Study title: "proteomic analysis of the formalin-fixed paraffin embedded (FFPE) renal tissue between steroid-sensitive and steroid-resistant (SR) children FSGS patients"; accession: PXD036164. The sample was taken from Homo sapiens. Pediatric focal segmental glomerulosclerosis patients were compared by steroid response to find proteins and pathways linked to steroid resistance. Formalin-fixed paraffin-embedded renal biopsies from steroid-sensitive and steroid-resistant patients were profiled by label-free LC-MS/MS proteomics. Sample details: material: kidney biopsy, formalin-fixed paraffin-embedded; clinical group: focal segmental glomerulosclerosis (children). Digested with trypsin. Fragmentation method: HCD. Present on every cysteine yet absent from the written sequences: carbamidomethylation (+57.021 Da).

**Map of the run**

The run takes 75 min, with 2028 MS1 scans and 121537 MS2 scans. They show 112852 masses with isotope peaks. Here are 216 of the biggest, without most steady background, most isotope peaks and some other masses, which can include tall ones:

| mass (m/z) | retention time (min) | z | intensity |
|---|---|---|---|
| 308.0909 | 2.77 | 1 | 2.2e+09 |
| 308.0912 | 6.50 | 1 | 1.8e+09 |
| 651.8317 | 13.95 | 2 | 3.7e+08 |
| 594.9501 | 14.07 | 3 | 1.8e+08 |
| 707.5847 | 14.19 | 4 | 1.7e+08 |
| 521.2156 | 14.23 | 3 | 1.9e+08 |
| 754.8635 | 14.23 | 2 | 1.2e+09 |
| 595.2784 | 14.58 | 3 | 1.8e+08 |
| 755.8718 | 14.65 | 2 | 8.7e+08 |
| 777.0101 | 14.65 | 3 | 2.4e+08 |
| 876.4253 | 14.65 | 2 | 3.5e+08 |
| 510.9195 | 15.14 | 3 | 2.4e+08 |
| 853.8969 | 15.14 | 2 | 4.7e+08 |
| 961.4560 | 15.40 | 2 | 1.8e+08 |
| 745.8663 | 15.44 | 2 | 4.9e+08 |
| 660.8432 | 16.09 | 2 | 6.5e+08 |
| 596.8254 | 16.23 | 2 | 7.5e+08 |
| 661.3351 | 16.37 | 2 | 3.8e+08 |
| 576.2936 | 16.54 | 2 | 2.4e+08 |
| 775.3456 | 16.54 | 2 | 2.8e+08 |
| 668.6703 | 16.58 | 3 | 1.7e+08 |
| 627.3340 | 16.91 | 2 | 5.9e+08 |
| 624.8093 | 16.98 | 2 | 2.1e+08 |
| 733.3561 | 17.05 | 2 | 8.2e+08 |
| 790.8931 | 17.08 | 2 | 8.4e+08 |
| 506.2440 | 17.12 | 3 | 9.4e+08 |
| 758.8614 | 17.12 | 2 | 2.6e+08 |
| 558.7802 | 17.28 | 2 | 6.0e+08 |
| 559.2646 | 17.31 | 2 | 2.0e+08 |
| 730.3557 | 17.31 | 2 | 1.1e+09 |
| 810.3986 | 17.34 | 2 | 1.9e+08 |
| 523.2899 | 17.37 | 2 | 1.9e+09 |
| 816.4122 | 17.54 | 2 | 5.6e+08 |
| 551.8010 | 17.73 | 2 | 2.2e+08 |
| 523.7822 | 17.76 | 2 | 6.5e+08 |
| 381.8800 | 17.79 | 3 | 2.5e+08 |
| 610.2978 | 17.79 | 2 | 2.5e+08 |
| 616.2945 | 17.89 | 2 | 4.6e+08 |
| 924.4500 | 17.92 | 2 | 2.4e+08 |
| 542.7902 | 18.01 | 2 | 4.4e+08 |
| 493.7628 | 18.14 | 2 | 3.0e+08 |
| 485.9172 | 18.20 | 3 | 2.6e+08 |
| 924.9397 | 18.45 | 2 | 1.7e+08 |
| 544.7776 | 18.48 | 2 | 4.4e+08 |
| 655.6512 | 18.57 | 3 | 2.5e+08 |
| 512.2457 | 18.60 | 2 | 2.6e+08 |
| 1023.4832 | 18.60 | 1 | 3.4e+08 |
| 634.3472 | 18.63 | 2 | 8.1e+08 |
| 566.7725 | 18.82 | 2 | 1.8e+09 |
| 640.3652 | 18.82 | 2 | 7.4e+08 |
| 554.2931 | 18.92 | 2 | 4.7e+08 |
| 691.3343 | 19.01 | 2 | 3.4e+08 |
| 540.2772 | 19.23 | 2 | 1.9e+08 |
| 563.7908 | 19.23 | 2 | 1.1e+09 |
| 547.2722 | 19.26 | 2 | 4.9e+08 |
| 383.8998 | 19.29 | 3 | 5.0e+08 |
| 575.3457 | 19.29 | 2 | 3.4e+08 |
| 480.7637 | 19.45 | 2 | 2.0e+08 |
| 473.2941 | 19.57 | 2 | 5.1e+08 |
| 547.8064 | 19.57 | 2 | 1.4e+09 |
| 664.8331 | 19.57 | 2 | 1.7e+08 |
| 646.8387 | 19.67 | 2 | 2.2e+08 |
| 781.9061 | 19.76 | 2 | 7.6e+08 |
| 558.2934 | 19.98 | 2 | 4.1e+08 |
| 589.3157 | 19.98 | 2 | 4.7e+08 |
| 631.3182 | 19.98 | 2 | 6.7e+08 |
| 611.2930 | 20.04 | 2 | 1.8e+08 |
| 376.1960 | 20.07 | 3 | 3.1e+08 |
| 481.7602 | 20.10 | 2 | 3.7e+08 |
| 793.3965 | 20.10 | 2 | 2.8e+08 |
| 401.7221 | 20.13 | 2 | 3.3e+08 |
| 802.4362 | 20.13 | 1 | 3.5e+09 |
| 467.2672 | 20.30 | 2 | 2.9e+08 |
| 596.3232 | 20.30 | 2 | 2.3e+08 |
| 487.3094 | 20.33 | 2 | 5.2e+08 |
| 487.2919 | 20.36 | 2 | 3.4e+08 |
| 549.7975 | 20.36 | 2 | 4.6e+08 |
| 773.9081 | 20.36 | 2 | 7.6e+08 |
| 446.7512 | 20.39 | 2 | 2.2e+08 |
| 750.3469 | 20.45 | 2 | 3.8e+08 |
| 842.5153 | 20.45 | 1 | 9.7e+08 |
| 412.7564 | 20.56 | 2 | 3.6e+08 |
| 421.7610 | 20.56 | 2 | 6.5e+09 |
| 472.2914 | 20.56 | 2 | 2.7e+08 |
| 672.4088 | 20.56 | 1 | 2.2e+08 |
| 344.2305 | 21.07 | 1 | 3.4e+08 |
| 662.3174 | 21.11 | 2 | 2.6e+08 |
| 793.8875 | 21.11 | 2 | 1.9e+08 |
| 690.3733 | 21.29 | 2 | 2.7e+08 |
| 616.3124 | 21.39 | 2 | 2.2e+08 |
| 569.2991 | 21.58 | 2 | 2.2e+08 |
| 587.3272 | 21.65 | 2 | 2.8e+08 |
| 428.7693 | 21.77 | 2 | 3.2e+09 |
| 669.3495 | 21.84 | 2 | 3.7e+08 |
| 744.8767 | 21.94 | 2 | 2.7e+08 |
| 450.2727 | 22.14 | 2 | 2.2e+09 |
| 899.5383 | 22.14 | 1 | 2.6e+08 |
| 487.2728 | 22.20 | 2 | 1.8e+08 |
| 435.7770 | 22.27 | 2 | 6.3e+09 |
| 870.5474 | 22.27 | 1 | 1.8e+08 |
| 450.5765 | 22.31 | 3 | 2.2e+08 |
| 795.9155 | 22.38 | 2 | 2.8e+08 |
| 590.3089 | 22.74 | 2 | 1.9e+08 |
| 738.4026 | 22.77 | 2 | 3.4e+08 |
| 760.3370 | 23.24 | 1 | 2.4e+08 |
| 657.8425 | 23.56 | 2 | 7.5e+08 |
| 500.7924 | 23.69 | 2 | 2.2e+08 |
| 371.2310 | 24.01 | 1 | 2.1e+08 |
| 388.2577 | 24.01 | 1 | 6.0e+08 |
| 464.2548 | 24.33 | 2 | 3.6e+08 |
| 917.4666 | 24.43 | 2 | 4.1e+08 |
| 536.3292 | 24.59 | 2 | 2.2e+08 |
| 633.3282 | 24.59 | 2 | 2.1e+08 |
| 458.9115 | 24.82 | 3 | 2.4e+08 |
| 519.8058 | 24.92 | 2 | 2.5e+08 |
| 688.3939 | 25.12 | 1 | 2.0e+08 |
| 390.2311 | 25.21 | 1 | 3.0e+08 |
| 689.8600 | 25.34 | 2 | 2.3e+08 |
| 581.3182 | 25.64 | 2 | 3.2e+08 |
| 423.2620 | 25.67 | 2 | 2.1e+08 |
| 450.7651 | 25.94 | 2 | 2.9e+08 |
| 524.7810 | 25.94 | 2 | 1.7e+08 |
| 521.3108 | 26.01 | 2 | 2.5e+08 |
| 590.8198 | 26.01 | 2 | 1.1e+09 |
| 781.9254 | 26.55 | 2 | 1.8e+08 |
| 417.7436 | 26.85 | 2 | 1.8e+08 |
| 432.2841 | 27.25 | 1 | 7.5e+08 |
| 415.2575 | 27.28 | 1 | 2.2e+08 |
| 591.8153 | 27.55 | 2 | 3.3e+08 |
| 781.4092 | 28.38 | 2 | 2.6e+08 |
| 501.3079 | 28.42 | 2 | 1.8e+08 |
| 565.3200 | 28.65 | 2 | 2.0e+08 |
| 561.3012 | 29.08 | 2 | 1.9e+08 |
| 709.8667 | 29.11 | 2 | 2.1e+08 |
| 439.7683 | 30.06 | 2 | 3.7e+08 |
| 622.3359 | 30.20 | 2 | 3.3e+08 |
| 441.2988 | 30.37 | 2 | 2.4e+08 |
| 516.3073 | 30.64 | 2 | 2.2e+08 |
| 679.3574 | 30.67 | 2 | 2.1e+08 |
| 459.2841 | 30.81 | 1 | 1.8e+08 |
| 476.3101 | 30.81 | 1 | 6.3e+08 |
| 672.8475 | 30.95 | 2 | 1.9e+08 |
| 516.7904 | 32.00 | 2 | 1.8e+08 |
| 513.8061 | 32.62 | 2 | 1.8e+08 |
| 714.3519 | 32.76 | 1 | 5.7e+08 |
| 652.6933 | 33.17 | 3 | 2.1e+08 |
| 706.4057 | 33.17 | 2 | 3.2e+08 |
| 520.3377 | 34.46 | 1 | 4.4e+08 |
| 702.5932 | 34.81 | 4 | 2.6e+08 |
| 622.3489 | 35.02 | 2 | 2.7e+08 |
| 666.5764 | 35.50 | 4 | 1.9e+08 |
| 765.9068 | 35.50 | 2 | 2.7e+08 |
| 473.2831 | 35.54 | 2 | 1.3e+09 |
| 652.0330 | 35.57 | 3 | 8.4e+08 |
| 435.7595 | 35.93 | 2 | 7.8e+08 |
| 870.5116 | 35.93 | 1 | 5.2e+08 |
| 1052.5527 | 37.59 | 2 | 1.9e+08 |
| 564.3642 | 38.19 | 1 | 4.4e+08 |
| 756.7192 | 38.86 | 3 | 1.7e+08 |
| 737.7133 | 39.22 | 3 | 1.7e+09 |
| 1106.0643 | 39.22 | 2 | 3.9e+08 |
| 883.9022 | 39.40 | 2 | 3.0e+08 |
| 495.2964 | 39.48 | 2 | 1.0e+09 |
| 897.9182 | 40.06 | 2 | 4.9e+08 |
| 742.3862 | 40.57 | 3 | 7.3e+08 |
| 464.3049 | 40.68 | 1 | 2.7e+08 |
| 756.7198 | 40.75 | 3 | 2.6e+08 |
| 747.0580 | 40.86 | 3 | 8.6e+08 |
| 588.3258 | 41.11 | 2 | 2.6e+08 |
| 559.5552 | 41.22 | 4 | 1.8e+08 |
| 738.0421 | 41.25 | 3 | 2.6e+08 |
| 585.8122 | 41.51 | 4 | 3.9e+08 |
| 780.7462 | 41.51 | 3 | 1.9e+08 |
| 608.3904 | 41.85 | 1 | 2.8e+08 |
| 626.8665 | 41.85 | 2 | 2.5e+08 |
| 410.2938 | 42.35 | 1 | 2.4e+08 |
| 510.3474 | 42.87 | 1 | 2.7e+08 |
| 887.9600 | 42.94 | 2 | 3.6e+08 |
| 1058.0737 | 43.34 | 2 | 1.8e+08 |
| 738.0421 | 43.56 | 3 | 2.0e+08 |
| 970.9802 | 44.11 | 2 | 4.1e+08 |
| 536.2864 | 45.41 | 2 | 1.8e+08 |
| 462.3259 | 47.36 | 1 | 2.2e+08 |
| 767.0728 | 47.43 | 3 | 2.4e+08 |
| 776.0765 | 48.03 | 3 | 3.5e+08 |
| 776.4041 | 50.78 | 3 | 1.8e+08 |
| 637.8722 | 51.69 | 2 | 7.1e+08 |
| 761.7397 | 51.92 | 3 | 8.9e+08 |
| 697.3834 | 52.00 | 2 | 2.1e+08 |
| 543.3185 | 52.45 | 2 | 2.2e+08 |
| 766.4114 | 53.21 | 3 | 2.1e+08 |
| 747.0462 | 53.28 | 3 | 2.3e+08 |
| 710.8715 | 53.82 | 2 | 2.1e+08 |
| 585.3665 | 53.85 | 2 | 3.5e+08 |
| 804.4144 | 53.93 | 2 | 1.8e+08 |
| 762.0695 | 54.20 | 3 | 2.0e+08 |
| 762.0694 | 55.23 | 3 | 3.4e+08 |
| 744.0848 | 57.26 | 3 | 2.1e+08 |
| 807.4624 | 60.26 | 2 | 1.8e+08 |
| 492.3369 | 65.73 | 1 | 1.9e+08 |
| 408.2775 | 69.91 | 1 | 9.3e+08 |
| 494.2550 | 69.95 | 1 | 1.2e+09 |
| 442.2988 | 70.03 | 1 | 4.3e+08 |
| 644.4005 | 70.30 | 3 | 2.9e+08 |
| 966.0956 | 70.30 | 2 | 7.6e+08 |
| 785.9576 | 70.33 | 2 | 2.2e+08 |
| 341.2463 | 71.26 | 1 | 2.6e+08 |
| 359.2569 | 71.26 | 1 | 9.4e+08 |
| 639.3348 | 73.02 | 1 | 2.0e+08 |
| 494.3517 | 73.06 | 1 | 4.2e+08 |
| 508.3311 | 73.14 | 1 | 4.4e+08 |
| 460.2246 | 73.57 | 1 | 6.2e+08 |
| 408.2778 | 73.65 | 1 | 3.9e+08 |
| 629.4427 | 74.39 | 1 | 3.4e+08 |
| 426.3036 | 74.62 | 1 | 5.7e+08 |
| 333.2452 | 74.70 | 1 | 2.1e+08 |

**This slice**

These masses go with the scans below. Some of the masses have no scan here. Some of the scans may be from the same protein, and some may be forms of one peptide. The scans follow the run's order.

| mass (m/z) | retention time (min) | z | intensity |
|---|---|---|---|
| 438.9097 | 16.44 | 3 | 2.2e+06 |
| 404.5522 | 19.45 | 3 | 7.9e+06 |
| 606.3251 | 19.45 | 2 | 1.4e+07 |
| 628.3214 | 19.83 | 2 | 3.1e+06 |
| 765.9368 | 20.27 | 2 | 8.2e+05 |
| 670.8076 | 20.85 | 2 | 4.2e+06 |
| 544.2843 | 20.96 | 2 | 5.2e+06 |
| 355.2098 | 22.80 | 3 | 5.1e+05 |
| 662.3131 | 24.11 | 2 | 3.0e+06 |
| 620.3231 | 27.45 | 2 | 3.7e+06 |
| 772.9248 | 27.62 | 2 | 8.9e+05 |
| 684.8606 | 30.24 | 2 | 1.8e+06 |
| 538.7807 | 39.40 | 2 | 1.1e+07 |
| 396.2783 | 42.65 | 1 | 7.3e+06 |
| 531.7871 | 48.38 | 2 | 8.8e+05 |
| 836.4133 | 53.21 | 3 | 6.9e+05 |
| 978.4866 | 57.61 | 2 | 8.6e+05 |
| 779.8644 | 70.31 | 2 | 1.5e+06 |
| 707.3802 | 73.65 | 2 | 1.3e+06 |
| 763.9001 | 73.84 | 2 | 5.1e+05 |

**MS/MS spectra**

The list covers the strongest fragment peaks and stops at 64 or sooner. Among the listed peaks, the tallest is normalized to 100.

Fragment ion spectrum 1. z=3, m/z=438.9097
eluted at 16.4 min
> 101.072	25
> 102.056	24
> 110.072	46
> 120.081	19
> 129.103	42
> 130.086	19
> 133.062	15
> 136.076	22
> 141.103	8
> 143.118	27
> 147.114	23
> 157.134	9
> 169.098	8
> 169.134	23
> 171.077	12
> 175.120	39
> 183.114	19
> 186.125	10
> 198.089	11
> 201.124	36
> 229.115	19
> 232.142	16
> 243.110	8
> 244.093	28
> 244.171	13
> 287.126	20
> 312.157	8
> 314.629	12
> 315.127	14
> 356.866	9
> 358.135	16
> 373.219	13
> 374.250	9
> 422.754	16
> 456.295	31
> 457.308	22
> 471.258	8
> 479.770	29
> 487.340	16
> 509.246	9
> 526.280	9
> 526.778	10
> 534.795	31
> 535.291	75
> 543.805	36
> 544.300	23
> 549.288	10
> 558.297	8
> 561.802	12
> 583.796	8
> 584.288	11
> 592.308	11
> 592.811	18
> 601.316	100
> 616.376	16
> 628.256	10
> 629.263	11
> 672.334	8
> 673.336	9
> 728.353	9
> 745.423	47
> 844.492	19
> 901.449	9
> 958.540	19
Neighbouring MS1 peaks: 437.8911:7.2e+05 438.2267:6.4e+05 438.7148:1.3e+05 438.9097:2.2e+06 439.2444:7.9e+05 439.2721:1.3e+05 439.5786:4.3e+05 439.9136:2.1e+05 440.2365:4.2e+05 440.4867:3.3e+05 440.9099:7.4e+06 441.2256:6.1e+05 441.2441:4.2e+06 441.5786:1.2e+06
Ion assignments:
175.120	y1
232.142	y2
374.250	y3
487.340	y4
244.171	y4++
616.376	y5
745.423	y6
373.219	y6++
844.492	y7
422.754	y7++
958.540	y8
479.770	y8++
543.805	y9++
601.316	y10++
229.115	b2
471.258	y8-NH3++
534.795	y9-H2O++
535.291	y9-NH3++
592.308	y10-H2O++
592.811	y10-NH3++
561.802	b10-H2O++
201.124	a2
243.110	QN internal
244.093	DQ internal
358.135	DQN internal
101.072	imm(Q)
102.056	imm(E)
First choice: IDQNVEELK(me)GR
Estimated confidence: strong, 90%

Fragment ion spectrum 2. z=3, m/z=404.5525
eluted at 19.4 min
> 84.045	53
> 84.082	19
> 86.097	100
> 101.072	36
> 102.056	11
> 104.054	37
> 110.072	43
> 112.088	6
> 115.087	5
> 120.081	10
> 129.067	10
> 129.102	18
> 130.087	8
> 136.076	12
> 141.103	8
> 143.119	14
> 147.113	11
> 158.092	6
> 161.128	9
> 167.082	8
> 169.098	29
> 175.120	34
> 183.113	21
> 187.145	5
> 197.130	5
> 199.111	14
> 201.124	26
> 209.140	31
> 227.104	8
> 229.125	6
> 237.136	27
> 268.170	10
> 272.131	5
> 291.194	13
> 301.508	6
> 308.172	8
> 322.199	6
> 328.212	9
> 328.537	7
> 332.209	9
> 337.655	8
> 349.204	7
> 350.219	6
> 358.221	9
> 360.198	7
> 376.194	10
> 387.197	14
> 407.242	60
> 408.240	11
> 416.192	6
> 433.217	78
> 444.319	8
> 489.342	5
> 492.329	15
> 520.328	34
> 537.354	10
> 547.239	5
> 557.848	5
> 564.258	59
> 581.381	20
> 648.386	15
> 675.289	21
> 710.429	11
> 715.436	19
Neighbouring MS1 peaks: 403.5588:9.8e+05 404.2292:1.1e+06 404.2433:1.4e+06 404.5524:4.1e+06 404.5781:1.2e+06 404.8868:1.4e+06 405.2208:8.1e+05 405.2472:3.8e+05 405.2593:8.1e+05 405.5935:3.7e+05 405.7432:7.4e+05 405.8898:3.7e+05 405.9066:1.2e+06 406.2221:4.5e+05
Ion assignments:
175.120	y1
376.194	y3
433.217	y4
564.258	y5
237.136	b2
350.219	b3
407.242	b4
520.328	b5
648.386	b6
158.092	y1-NH3
416.192	y4-NH3
675.289	y6-NH3
337.655	y6-H2O++
332.209	b3-H2O
209.140	a2
492.329	a5
84.045	imm(Q-NH3)
86.097	imm(L/I)
101.072	imm(Q)
104.054	imm(M)
110.072	imm(H)
112.088	imm(R-NH3)
First choice: HVIGLQMGSNR
Estimated confidence: very strong, 99%

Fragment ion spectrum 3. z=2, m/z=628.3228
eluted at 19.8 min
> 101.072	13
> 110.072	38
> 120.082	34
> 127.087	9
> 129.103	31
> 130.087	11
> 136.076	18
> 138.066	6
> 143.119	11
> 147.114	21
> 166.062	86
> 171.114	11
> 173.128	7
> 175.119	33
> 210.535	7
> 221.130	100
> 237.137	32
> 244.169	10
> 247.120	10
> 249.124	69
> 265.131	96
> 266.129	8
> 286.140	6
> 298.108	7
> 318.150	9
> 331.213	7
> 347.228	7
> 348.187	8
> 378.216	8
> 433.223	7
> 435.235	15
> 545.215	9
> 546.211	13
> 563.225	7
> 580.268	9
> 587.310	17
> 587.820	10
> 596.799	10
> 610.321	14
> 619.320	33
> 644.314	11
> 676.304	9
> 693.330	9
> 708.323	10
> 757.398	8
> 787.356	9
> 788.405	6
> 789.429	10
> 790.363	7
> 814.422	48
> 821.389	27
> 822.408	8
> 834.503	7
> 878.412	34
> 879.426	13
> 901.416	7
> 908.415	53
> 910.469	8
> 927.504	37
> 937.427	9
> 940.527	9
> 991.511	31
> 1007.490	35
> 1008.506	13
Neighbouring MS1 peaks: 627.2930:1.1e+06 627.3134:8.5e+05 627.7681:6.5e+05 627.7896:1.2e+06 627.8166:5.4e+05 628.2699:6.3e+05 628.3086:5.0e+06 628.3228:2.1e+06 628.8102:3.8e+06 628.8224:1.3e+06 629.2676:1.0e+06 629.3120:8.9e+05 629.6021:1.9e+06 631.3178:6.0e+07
Ion assignments:
175.119	y1
433.223	y4
708.323	y6
821.389	y7
878.412	y8
991.511	y9
166.062	b1
265.131	b2
378.216	b3
435.235	b4
563.225	y5-NH3
644.314	y6-CH4SO
757.398	y7-CH4SO
814.422	y8-CH4SO
927.504	y9-CH4SO
247.120	b2-H2O
138.066	a1
237.137	a2
619.320	precursor-H2O++
101.072	imm(Q)
110.072	imm(H)
First choice: (fo)-HVIGLQM(ox)GSNR
Estimated confidence: strong, 85%

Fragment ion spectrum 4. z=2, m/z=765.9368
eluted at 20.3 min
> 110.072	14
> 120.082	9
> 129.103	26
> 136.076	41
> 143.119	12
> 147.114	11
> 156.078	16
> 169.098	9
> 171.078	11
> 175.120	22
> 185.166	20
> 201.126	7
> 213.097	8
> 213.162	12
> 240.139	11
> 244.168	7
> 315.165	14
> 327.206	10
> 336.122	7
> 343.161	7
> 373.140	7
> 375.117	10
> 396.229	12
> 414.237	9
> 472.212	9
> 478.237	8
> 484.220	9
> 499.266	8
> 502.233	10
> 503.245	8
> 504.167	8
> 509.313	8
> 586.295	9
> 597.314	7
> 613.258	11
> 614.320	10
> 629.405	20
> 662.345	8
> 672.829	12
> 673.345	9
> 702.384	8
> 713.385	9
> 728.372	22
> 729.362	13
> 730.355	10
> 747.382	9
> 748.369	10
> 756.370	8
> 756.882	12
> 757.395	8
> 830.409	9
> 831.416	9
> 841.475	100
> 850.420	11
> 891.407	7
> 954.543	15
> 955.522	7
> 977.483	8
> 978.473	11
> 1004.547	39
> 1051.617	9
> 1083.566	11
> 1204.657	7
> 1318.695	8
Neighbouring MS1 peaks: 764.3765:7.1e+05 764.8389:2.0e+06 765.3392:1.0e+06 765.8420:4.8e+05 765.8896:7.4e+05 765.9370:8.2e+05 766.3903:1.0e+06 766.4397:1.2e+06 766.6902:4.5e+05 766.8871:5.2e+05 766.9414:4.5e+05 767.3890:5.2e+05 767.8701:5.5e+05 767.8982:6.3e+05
Ion assignments:
147.114	y1
629.405	y6
841.475	y8
1004.547	y9
1204.657	y11
1318.695	y12
213.162	b2
327.206	b3
414.237	b4
129.103	y1-H2O
396.229	b4-H2O
509.313	b5-H2O
673.345	b6-NH3
586.295	b11-NH3++
185.166	a2
136.076	imm(Y)
First choice: LVNSLYPDGSK(me)PVK
Estimated confidence: moderate, 80%

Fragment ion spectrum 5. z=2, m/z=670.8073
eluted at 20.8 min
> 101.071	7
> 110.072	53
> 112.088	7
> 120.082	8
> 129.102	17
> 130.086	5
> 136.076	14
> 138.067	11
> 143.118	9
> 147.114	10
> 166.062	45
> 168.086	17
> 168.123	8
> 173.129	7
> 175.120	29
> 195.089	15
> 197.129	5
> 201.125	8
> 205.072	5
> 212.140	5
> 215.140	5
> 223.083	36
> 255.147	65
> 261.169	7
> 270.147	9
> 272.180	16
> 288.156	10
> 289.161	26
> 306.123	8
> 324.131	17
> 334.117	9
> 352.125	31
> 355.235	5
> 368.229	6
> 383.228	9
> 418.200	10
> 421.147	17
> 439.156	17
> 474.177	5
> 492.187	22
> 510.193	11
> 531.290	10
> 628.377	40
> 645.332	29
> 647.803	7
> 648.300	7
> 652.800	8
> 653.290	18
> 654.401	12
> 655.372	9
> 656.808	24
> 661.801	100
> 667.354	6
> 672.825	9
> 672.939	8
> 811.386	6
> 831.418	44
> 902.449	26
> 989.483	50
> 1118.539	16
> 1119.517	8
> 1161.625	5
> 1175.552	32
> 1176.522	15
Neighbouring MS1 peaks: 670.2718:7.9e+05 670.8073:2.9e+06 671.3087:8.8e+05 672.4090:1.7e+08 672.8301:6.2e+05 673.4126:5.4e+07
Ion assignments:
175.120	y1
289.161	y2
418.200	y3
531.290	y4
645.332	y5
831.418	y6
902.449	y7
989.483	y8
1118.539	y9
1175.552	y10
166.062	b1
223.083	b2
352.125	b3
439.156	b4
510.193	b5
205.072	b2-H2O
334.117	b3-H2O
421.147	b4-H2O
492.187	b5-H2O
138.067	a1
195.089	a2
324.131	a3
661.801	precursor-H2O++
110.072	imm(H)
112.088	imm(R-NH3)
First choice: (fo)-HGESAWNLENR
Estimated confidence: strong, 90%

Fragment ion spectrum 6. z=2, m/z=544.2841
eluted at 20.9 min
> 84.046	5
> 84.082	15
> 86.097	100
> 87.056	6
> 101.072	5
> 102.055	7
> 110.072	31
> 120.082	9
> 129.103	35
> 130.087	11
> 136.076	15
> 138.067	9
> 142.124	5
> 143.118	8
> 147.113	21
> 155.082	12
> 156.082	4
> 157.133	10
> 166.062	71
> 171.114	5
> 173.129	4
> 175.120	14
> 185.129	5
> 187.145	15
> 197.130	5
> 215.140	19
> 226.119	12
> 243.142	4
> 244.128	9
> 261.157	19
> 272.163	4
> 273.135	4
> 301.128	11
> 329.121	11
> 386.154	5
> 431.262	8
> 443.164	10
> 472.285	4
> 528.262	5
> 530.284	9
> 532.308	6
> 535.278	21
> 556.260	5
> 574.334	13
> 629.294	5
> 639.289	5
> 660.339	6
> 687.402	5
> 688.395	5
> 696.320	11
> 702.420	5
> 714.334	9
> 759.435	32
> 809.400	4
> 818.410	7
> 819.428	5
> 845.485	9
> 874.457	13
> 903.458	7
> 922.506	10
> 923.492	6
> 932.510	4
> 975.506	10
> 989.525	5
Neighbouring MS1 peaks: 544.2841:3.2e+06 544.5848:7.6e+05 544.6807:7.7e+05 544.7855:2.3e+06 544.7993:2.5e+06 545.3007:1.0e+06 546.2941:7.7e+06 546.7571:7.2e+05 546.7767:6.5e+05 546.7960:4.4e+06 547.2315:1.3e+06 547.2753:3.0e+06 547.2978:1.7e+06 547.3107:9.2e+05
Ion assignments:
147.113	y1
261.157	y2
431.262	y4
532.308	y5
702.420	y7
759.435	y8
922.506	y9
166.062	b1
329.121	b2
443.164	b4
556.260	b5
714.334	b7
129.103	y1-H2O
130.087	y1-NH3
244.128	y2-NH3
639.289	b6-H2O
696.320	b7-H2O
809.400	b8-H2O
138.067	a1
301.128	a2
528.262	a5
535.278	precursor-H2O++
143.118	GL-CO internal
171.114	GL internal
187.145	LT-CO internal
197.130	LT-H2O internal
215.140	LT internal
272.163	GLT internal
84.082	imm(K-NH3)
86.097	imm(L/I)
87.056	imm(N)
110.072	imm(H)
136.076	imm(Y)
First choice: (fo)-HYGGLTGLNK
Estimated confidence: strong, 90%

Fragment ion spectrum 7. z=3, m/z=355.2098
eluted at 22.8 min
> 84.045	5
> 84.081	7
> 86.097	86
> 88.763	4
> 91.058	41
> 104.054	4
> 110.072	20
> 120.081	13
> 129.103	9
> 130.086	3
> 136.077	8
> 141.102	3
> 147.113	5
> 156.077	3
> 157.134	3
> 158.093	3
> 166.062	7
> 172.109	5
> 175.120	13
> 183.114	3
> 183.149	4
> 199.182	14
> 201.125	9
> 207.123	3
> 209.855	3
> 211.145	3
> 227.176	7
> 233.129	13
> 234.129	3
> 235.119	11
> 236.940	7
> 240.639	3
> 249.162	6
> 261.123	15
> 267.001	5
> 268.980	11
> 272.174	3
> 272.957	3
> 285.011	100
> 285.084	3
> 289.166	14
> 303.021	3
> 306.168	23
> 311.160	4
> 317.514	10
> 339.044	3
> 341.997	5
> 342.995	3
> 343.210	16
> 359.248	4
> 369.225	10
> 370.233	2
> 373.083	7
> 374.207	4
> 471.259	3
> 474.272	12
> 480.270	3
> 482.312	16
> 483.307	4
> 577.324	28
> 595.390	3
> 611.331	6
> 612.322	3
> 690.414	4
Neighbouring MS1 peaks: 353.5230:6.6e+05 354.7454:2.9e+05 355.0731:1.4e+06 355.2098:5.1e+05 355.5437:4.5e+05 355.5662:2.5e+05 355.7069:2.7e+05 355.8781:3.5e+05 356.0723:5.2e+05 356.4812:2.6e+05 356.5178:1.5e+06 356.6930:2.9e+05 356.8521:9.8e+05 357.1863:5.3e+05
Ion assignments:
175.120	y1
343.210	y3
172.109	y3++
480.270	y4
240.639	y4++
577.324	y5
289.166	y5++
690.414	y6
317.514	y8+++
211.145	b2
374.207	b3
158.093	y1-NH3
183.149	a2
86.097	imm(L/I)
110.072	imm(H)
136.077	imm(Y)
First choice: LPYLPHPAR
Estimated confidence: very strong, 99%

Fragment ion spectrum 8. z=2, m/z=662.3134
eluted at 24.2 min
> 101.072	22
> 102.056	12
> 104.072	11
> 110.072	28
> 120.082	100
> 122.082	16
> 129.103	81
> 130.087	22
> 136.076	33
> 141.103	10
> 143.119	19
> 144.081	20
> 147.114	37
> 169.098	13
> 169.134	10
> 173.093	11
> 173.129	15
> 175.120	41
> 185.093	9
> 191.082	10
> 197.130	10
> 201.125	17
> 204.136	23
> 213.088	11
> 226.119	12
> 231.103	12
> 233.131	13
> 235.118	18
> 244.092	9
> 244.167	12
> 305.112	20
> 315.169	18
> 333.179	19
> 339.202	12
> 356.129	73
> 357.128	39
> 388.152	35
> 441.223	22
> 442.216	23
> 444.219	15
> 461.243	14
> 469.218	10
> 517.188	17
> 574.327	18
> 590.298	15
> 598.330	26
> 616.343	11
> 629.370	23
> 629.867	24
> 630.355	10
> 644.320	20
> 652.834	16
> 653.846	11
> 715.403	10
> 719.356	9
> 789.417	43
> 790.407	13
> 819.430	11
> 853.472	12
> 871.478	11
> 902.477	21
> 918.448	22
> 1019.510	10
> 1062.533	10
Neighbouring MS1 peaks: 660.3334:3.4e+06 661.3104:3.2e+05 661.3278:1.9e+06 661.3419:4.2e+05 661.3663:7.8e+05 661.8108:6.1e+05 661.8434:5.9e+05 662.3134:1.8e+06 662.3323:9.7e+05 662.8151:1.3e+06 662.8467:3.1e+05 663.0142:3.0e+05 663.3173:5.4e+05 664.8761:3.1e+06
Ion assignments:
147.114	y1
204.136	y2
333.179	y3
461.243	y4
574.327	y5
789.417	y7
918.448	y8
1019.510	y9
305.112	b2
129.103	y1-H2O
130.087	y1-NH3
315.169	y3-H2O
444.219	y4-NH3
388.152	b3-H2O
517.188	b4-H2O
101.072	imm(Q)
102.056	imm(E)
120.082	imm(F)
First choice: (fo)-EFTESQLQEGK
Estimated confidence: strong, 85%

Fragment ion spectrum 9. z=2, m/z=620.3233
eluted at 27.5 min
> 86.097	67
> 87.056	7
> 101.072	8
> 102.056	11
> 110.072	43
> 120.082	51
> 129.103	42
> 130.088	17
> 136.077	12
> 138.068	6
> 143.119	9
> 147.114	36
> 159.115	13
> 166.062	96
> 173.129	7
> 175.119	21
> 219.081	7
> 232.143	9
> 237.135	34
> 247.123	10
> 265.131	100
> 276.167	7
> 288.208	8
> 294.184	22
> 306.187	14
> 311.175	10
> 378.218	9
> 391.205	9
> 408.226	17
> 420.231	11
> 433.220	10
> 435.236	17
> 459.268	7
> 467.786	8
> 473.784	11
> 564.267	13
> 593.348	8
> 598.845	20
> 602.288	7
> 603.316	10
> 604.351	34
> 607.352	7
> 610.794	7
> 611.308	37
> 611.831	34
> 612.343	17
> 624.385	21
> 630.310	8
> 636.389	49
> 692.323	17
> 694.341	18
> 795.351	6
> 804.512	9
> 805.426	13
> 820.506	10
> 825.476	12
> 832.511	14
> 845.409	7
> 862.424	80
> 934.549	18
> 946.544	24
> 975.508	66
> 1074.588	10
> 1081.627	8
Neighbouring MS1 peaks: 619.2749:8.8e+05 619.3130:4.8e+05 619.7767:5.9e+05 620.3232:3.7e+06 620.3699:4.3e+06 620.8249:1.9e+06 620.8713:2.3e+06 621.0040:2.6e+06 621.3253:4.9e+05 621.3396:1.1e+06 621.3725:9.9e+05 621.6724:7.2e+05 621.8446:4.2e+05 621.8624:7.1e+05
Relative to scan 3, the neutral mass is about 16.00 Da lighter. Shared peaks include scan 3's b1, b2, b3, b4, y1 and y4. Moved by the same mass: that scan's y6 to 692.323, y8 to 862.424, y9 to 975.508.
Ion assignments:
175.119	y1
433.220	y4
692.323	y6
862.424	y8
975.508	y9
1074.588	y10
166.062	b1
265.131	b2
378.218	b3
435.236	b4
845.409	y8-NH3
247.123	b2-H2O
138.068	a1
237.135	a2
611.308	precursor-H2O++
86.097	imm(L/I)
87.056	imm(N)
101.072	imm(Q)
110.072	imm(H)
First choice: (fo)-HVIGLQMGSNR
Estimated confidence: strong, 85%

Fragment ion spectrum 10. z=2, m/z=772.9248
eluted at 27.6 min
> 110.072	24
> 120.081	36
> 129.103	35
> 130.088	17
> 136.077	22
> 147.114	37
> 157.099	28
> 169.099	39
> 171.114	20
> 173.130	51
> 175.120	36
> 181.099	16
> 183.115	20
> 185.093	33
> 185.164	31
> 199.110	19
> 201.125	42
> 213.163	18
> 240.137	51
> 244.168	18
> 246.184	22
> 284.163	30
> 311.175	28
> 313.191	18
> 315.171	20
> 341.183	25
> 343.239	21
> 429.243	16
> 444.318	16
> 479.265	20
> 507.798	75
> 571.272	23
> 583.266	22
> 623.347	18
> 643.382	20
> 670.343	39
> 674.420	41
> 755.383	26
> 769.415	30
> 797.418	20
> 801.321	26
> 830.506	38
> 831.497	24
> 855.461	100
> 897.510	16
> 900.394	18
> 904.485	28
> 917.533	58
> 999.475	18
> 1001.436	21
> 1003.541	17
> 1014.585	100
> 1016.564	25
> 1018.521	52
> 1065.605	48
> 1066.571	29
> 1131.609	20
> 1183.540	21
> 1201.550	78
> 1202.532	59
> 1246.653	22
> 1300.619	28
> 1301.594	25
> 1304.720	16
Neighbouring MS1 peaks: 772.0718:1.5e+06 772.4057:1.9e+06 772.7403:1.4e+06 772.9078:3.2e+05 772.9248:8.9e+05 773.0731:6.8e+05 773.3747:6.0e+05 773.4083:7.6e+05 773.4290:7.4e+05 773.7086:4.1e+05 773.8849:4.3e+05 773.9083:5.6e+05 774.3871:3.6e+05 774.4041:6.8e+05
Ion assignments:
147.114	y1
246.184	y2
343.239	y3
643.382	y6
855.461	y8
1018.521	y9
1131.609	y10
213.163	b2
129.103	y1-H2O
130.088	y1-NH3
769.415	b7-H2O
185.164	a2
136.077	imm(Y)
First choice: LVNSLYPDGSK(fo)PVK
Estimated confidence: strong, 85%

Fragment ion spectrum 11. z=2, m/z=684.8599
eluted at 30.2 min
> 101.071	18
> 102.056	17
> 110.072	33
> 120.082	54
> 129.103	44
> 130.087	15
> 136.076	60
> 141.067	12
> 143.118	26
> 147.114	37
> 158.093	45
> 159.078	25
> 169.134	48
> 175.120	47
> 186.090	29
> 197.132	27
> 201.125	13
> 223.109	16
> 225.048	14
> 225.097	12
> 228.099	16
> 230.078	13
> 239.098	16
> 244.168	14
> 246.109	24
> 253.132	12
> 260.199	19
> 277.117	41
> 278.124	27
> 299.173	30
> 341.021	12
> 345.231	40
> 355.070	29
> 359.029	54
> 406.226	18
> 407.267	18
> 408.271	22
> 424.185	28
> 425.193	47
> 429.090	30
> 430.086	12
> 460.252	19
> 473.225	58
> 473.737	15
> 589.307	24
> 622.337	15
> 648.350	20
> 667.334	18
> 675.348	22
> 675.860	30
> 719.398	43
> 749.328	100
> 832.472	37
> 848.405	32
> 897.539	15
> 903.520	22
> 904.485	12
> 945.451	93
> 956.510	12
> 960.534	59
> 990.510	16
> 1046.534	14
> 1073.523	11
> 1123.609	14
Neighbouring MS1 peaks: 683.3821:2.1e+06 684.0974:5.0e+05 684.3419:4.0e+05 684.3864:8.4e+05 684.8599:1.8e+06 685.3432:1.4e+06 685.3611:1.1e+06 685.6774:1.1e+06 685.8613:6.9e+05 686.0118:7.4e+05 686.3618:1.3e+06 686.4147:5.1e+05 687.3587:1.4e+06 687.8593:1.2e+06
Ion assignments:
147.114	y1
406.226	y4
648.350	y6
719.398	y7
832.472	y8
903.520	y9
960.534	y10
1123.609	y11
159.078	b2
246.109	b3
129.103	y1-H2O
130.087	y1-NH3
141.067	b2-H2O
228.099	b3-H2O
945.451	b10-H2O
1046.534	b11-H2O
675.860	precursor-H2O++
102.056	imm(E)
136.076	imm(Y)
First choice: TGSYGALAEITASK
Estimated confidence: very strong, 99%
Another precursor seems to contribute: NALVSHLDGTTPVCEDIGR, charge 3, m/z 685.34; its peaks: y1 175.120, b2 186.090, b3 299.173, y4 460.252, b6 622.337, y6 749.328

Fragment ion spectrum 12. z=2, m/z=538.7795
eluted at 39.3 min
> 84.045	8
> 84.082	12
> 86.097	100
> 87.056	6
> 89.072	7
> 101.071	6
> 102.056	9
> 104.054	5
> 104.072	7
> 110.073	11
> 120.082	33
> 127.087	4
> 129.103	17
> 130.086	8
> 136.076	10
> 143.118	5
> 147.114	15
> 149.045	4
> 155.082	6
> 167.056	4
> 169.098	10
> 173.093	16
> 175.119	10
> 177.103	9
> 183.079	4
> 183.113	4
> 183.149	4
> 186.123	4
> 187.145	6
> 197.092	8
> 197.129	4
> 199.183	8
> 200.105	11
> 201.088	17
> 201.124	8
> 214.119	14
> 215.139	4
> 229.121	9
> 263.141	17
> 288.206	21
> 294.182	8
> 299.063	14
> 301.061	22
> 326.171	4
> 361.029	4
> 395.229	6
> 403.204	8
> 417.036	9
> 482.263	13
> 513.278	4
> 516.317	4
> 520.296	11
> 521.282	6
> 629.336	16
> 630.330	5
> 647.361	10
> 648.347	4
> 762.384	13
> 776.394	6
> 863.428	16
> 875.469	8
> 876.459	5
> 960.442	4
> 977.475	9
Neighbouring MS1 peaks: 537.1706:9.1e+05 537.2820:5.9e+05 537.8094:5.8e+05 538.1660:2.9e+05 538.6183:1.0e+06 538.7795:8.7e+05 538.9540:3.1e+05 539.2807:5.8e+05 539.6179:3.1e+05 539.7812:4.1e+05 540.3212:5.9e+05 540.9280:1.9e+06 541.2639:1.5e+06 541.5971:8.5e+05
Ion assignments:
147.114	y1
294.182	y2
395.229	y3
482.263	y4
629.336	y5
776.394	y6
863.428	y7
977.475	y8
214.119	b2
129.103	y1-H2O
130.086	y1-NH3
960.442	y8-NH3
197.092	b2-NH3
186.123	a2
84.082	imm(K-NH3)
87.056	imm(N)
120.082	imm(F)
First choice: VNSFFSTFK
Estimated confidence: very strong, 99%
Another precursor seems to contribute: AEIDMLDIR, charge 2, m/z 538.28; its peaks: y1 175.119, b2 201.088, y2 288.206, y4 516.317, y5 647.361, y6 762.384, y7 875.469

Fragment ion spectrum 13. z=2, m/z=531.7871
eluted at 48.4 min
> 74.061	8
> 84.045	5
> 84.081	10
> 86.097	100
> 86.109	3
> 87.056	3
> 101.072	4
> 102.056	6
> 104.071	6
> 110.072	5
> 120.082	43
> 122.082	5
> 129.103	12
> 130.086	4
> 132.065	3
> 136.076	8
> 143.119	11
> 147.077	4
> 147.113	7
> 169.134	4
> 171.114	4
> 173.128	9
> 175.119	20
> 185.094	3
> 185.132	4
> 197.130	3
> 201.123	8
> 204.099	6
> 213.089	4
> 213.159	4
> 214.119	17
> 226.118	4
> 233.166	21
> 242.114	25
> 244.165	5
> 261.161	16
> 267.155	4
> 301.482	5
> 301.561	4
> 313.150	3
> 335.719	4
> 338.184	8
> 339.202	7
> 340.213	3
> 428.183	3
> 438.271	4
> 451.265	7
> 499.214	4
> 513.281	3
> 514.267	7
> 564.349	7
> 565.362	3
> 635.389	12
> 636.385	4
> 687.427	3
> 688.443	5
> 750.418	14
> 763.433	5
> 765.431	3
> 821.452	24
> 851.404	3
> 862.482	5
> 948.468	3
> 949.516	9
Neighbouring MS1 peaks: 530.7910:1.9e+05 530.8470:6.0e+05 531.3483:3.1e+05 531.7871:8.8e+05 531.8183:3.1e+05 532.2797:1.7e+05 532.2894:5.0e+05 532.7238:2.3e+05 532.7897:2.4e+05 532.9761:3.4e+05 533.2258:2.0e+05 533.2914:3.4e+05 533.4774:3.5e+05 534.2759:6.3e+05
Ion assignments:
175.119	y1
338.184	y2
451.265	y3
564.349	y4
635.389	y5
750.418	y6
821.452	y7
242.114	b3
313.150	b4
428.183	b5
499.214	b6
214.119	a3
143.119	VA-CO internal
171.114	VA internal
86.097	imm(L/I)
136.076	imm(Y)
First choice: (fo)-GGVADALLYR
Estimated confidence: strong, 85%

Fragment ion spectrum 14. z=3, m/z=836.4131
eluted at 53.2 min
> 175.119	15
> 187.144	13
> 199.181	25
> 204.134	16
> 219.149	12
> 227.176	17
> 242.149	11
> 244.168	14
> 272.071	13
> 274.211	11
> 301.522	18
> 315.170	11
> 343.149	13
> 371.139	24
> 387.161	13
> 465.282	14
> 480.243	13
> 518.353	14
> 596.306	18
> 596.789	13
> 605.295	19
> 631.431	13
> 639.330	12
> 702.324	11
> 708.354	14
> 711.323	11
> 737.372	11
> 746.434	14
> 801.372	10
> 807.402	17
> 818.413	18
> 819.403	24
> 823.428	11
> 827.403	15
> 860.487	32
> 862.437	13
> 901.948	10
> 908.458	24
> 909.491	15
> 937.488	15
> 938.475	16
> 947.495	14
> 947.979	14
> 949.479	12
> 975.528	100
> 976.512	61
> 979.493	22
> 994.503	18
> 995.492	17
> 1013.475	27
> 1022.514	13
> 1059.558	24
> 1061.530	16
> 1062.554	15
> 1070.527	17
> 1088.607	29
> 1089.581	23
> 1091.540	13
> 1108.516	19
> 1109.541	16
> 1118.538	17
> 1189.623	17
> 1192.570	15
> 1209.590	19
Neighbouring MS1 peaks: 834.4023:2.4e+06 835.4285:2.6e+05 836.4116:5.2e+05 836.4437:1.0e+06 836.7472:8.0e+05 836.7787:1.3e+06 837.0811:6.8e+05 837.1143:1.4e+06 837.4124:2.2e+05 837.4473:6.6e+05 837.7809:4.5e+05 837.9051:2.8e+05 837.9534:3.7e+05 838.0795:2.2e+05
Ion assignments:
204.134	y2
480.243	y4
708.354	y6
908.458	y8
979.493	y17++
1118.538	y19++
819.403	b8
1062.554	b10
315.170	y3-H2O
947.495	y17-CH4SO++
1109.541	y19-H2O++
1209.590	y21-H2O++
801.372	b8-H2O
First choice: AAEDYGVIK(me)TDM(ox)FQTVDLFEGK
Estimated confidence: very weak, 30%
Next best: AAEDYGVIKTD(me)M(ox)FQTVDLFEGK (very weak, 5%)
Localization is not certain.

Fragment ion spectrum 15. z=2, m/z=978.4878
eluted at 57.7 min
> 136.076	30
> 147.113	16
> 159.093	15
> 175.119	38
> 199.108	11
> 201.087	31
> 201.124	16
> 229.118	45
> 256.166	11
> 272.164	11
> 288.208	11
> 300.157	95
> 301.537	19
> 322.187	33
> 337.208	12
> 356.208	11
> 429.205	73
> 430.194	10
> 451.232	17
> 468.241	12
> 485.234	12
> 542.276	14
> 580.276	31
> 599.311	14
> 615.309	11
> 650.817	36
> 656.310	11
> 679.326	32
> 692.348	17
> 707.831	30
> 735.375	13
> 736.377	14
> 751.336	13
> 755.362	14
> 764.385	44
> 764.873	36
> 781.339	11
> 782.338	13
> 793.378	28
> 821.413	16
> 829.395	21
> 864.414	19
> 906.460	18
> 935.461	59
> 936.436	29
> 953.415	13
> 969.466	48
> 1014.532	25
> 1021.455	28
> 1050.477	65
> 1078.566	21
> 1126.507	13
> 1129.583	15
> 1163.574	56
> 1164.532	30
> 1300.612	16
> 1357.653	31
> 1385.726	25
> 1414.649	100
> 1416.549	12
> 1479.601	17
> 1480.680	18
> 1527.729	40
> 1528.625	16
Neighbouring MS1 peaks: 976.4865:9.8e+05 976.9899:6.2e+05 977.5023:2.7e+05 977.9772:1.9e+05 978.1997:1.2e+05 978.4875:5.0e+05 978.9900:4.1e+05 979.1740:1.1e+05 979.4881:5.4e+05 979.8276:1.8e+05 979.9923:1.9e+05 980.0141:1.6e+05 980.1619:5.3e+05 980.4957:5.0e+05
Ion assignments:
175.119	y1
322.187	y2
451.232	y3
580.276	y4
935.461	y7
1050.477	y8
1163.574	y9
1300.612	y10
650.817	y10++
1357.653	y11
679.326	y11++
1414.649	y12
707.831	y12++
1527.729	y13
764.385	y13++
864.414	y15++
229.118	b2
300.157	b3
429.205	b4
542.276	b5
599.311	b6
793.378	b8
906.460	b9
755.362	y13-H2O++
201.124	a2
272.164	a3
969.466	precursor-H2O++
201.087	AE internal
485.234	LDQQ internal
First choice: (fo)-SLAELGGHLDQQVEEFR
Estimated confidence: moderate, 80%

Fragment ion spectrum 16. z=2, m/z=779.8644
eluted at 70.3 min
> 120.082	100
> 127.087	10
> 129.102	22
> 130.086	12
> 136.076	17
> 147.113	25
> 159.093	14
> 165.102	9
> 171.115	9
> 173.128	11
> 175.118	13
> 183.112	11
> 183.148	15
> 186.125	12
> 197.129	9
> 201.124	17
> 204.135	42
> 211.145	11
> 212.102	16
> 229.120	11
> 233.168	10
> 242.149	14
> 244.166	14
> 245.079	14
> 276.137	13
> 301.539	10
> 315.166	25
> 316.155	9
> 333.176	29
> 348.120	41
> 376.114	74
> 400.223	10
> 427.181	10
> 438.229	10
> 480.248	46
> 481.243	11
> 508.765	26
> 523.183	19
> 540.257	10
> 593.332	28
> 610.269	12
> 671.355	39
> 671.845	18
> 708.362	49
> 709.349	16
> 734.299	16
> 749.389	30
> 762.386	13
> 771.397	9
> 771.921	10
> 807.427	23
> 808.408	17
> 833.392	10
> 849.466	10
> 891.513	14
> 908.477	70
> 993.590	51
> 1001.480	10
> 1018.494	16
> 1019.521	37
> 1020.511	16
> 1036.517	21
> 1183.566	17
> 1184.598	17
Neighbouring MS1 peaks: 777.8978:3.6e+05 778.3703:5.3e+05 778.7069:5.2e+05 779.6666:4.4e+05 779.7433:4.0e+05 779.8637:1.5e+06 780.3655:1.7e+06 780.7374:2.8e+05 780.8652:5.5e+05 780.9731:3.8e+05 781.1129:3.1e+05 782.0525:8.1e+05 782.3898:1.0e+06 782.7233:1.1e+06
Ion assignments:
147.113	y1
204.135	y2
333.176	y3
480.248	y4
593.332	y5
708.362	y6
807.427	y7
908.477	y8
245.079	b2
376.114	b3
523.183	b4
129.102	y1-H2O
130.086	y1-NH3
186.125	y2-H2O
315.166	y3-H2O
316.155	y3-NH3
1019.521	y9-NH3
348.120	a3
173.128	TV-CO internal
183.112	TV-H2O internal
201.124	TV internal
229.120	DL internal
276.137	FQ internal
120.082	imm(F)
First choice: (fo)-TDMFQTVDLFEGK
Estimated confidence: strong, 85%

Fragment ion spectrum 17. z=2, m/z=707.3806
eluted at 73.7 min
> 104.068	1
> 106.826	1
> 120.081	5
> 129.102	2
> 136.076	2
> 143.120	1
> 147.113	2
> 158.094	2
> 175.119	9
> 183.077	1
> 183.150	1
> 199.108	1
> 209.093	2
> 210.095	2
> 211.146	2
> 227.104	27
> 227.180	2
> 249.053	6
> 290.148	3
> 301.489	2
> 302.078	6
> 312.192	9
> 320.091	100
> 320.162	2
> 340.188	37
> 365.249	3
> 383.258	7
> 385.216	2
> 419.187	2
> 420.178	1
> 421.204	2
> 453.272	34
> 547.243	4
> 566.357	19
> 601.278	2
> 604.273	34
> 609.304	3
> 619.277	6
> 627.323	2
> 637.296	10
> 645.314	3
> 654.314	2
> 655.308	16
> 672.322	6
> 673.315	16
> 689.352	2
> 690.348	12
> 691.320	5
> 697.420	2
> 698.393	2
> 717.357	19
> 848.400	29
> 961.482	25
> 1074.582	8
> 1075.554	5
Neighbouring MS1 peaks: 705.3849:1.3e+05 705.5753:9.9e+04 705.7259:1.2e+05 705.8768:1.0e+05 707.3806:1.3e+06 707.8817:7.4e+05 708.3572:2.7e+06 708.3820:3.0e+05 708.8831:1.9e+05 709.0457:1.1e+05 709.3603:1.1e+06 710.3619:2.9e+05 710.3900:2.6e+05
Ion assignments:
175.119	y1
290.148	y2
419.187	y3
547.243	y4
604.273	y5
717.357	y6
848.400	y7
961.482	y8
1074.582	y9
227.104	b2
340.188	b3
453.272	b4
566.357	b5
158.094	y1-NH3
209.093	b2-H2O
199.108	a2
312.192	a3
183.150	PL-CO internal
211.146	PL internal
First choice: (fo)-TPLLLMLGQEDR
Estimated confidence: strong, 90%

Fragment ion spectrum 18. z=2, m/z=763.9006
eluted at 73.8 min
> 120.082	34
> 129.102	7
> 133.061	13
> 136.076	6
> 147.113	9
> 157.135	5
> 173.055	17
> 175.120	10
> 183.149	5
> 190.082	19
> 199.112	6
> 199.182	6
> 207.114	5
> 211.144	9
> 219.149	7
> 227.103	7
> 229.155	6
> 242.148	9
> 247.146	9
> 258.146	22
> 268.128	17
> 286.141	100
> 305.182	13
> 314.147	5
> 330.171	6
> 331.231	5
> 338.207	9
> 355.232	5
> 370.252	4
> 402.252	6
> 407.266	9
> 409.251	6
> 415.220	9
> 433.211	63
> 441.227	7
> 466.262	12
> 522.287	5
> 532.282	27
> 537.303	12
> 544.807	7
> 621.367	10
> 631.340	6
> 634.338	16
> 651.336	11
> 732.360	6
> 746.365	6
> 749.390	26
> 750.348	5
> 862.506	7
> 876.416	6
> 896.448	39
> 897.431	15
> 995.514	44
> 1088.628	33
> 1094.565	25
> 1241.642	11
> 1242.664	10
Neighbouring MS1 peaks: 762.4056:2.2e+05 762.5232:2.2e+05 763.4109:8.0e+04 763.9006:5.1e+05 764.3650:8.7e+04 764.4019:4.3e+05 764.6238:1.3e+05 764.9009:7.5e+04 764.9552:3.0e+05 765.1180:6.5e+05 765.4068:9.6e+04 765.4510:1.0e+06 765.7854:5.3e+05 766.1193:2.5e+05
Ion assignments:
147.113	y1
305.182	y3
634.338	y6
896.448	y8
995.514	y9
1094.565	y10
1241.642	y11
173.055	b2
286.141	b3
433.211	b4
532.282	b5
631.340	b6
129.102	y1-H2O
268.128	b3-H2O
258.146	a3
219.149	FV-CO internal
247.146	FV internal
120.082	imm(F)
First choice: (fo)-GSIFVVFDSIESAK
Estimated confidence: strong, 85%

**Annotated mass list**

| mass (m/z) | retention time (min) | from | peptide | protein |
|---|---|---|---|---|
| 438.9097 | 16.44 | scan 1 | IDQNVEELK(me)GR | APOA4 |
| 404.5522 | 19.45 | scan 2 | HVIGLQMGSNR | TAGLN |
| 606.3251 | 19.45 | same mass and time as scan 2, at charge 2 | HVIGLQMGSNR | TAGLN |
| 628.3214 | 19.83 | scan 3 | (fo)-HVIGLQM(ox)GSNR | TAGLN |
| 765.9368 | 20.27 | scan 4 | LVNSLYPDGSK(me)PVK (uncertain) | TAGLN, if the peptide is right |
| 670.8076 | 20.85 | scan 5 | (fo)-HGESAWNLENR | PGAM1 |
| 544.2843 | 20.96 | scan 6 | (fo)-HYGGLTGLNK | PGAM1 (or a close relative) |
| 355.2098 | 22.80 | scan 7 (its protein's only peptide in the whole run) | LPYLPHPAR | TPRN (rests on one peptide) |
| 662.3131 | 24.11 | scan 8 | (fo)-EFTESQLQEGK | TAGLN |
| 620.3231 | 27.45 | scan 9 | (fo)-HVIGLQMGSNR | TAGLN |
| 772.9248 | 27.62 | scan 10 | LVNSLYPDGSK(fo)PVK | TAGLN |
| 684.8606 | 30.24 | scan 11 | TGSYGALAEITASK | PPP1R12A |
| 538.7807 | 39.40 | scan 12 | VNSFFSTFK | APOA4 |
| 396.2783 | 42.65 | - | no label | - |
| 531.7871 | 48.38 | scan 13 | (fo)-GGVADALLYR | COX7A2 |
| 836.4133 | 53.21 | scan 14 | AAEDYGVIK(me)TDM(ox)FQTVDLFEGK (only a guess) | TAGLN, if the peptide is right |
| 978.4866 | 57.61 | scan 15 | (fo)-SLAELGGHLDQQVEEFR (uncertain) | APOA4, if the peptide is right |
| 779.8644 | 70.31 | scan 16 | (fo)-TDMFQTVDLFEGK | TAGLN |
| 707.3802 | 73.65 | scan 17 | (fo)-TPLLLMLGQEDR | APEH |
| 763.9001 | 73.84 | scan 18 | (fo)-GSIFVVFDSIESAK | SSB |

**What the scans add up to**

- Scans 1 and 12: 2 peptides of Apolipoprotein A-IV (APOA4, P06727). These scans cover residues 190-200 and 351-359 of its 396 residues. Scan 15 may belong here too.
- Scans 2, 3, 8, 9, 10 and 16: 4 peptides of Transgelin (TAGLN, Q01995). These scans cover residues 65-78, 109-121 and 162-183 of its 201 residues. Scans 4 and 14 may belong here too.
- Scans 5 and 6: 2 peptides of Phosphoglycerate mutase 1 (PGAM1, P18669). These scans cover residues 11-21 and 91-100 of its 254 residues. 1 of the peptides could also come from a close relative.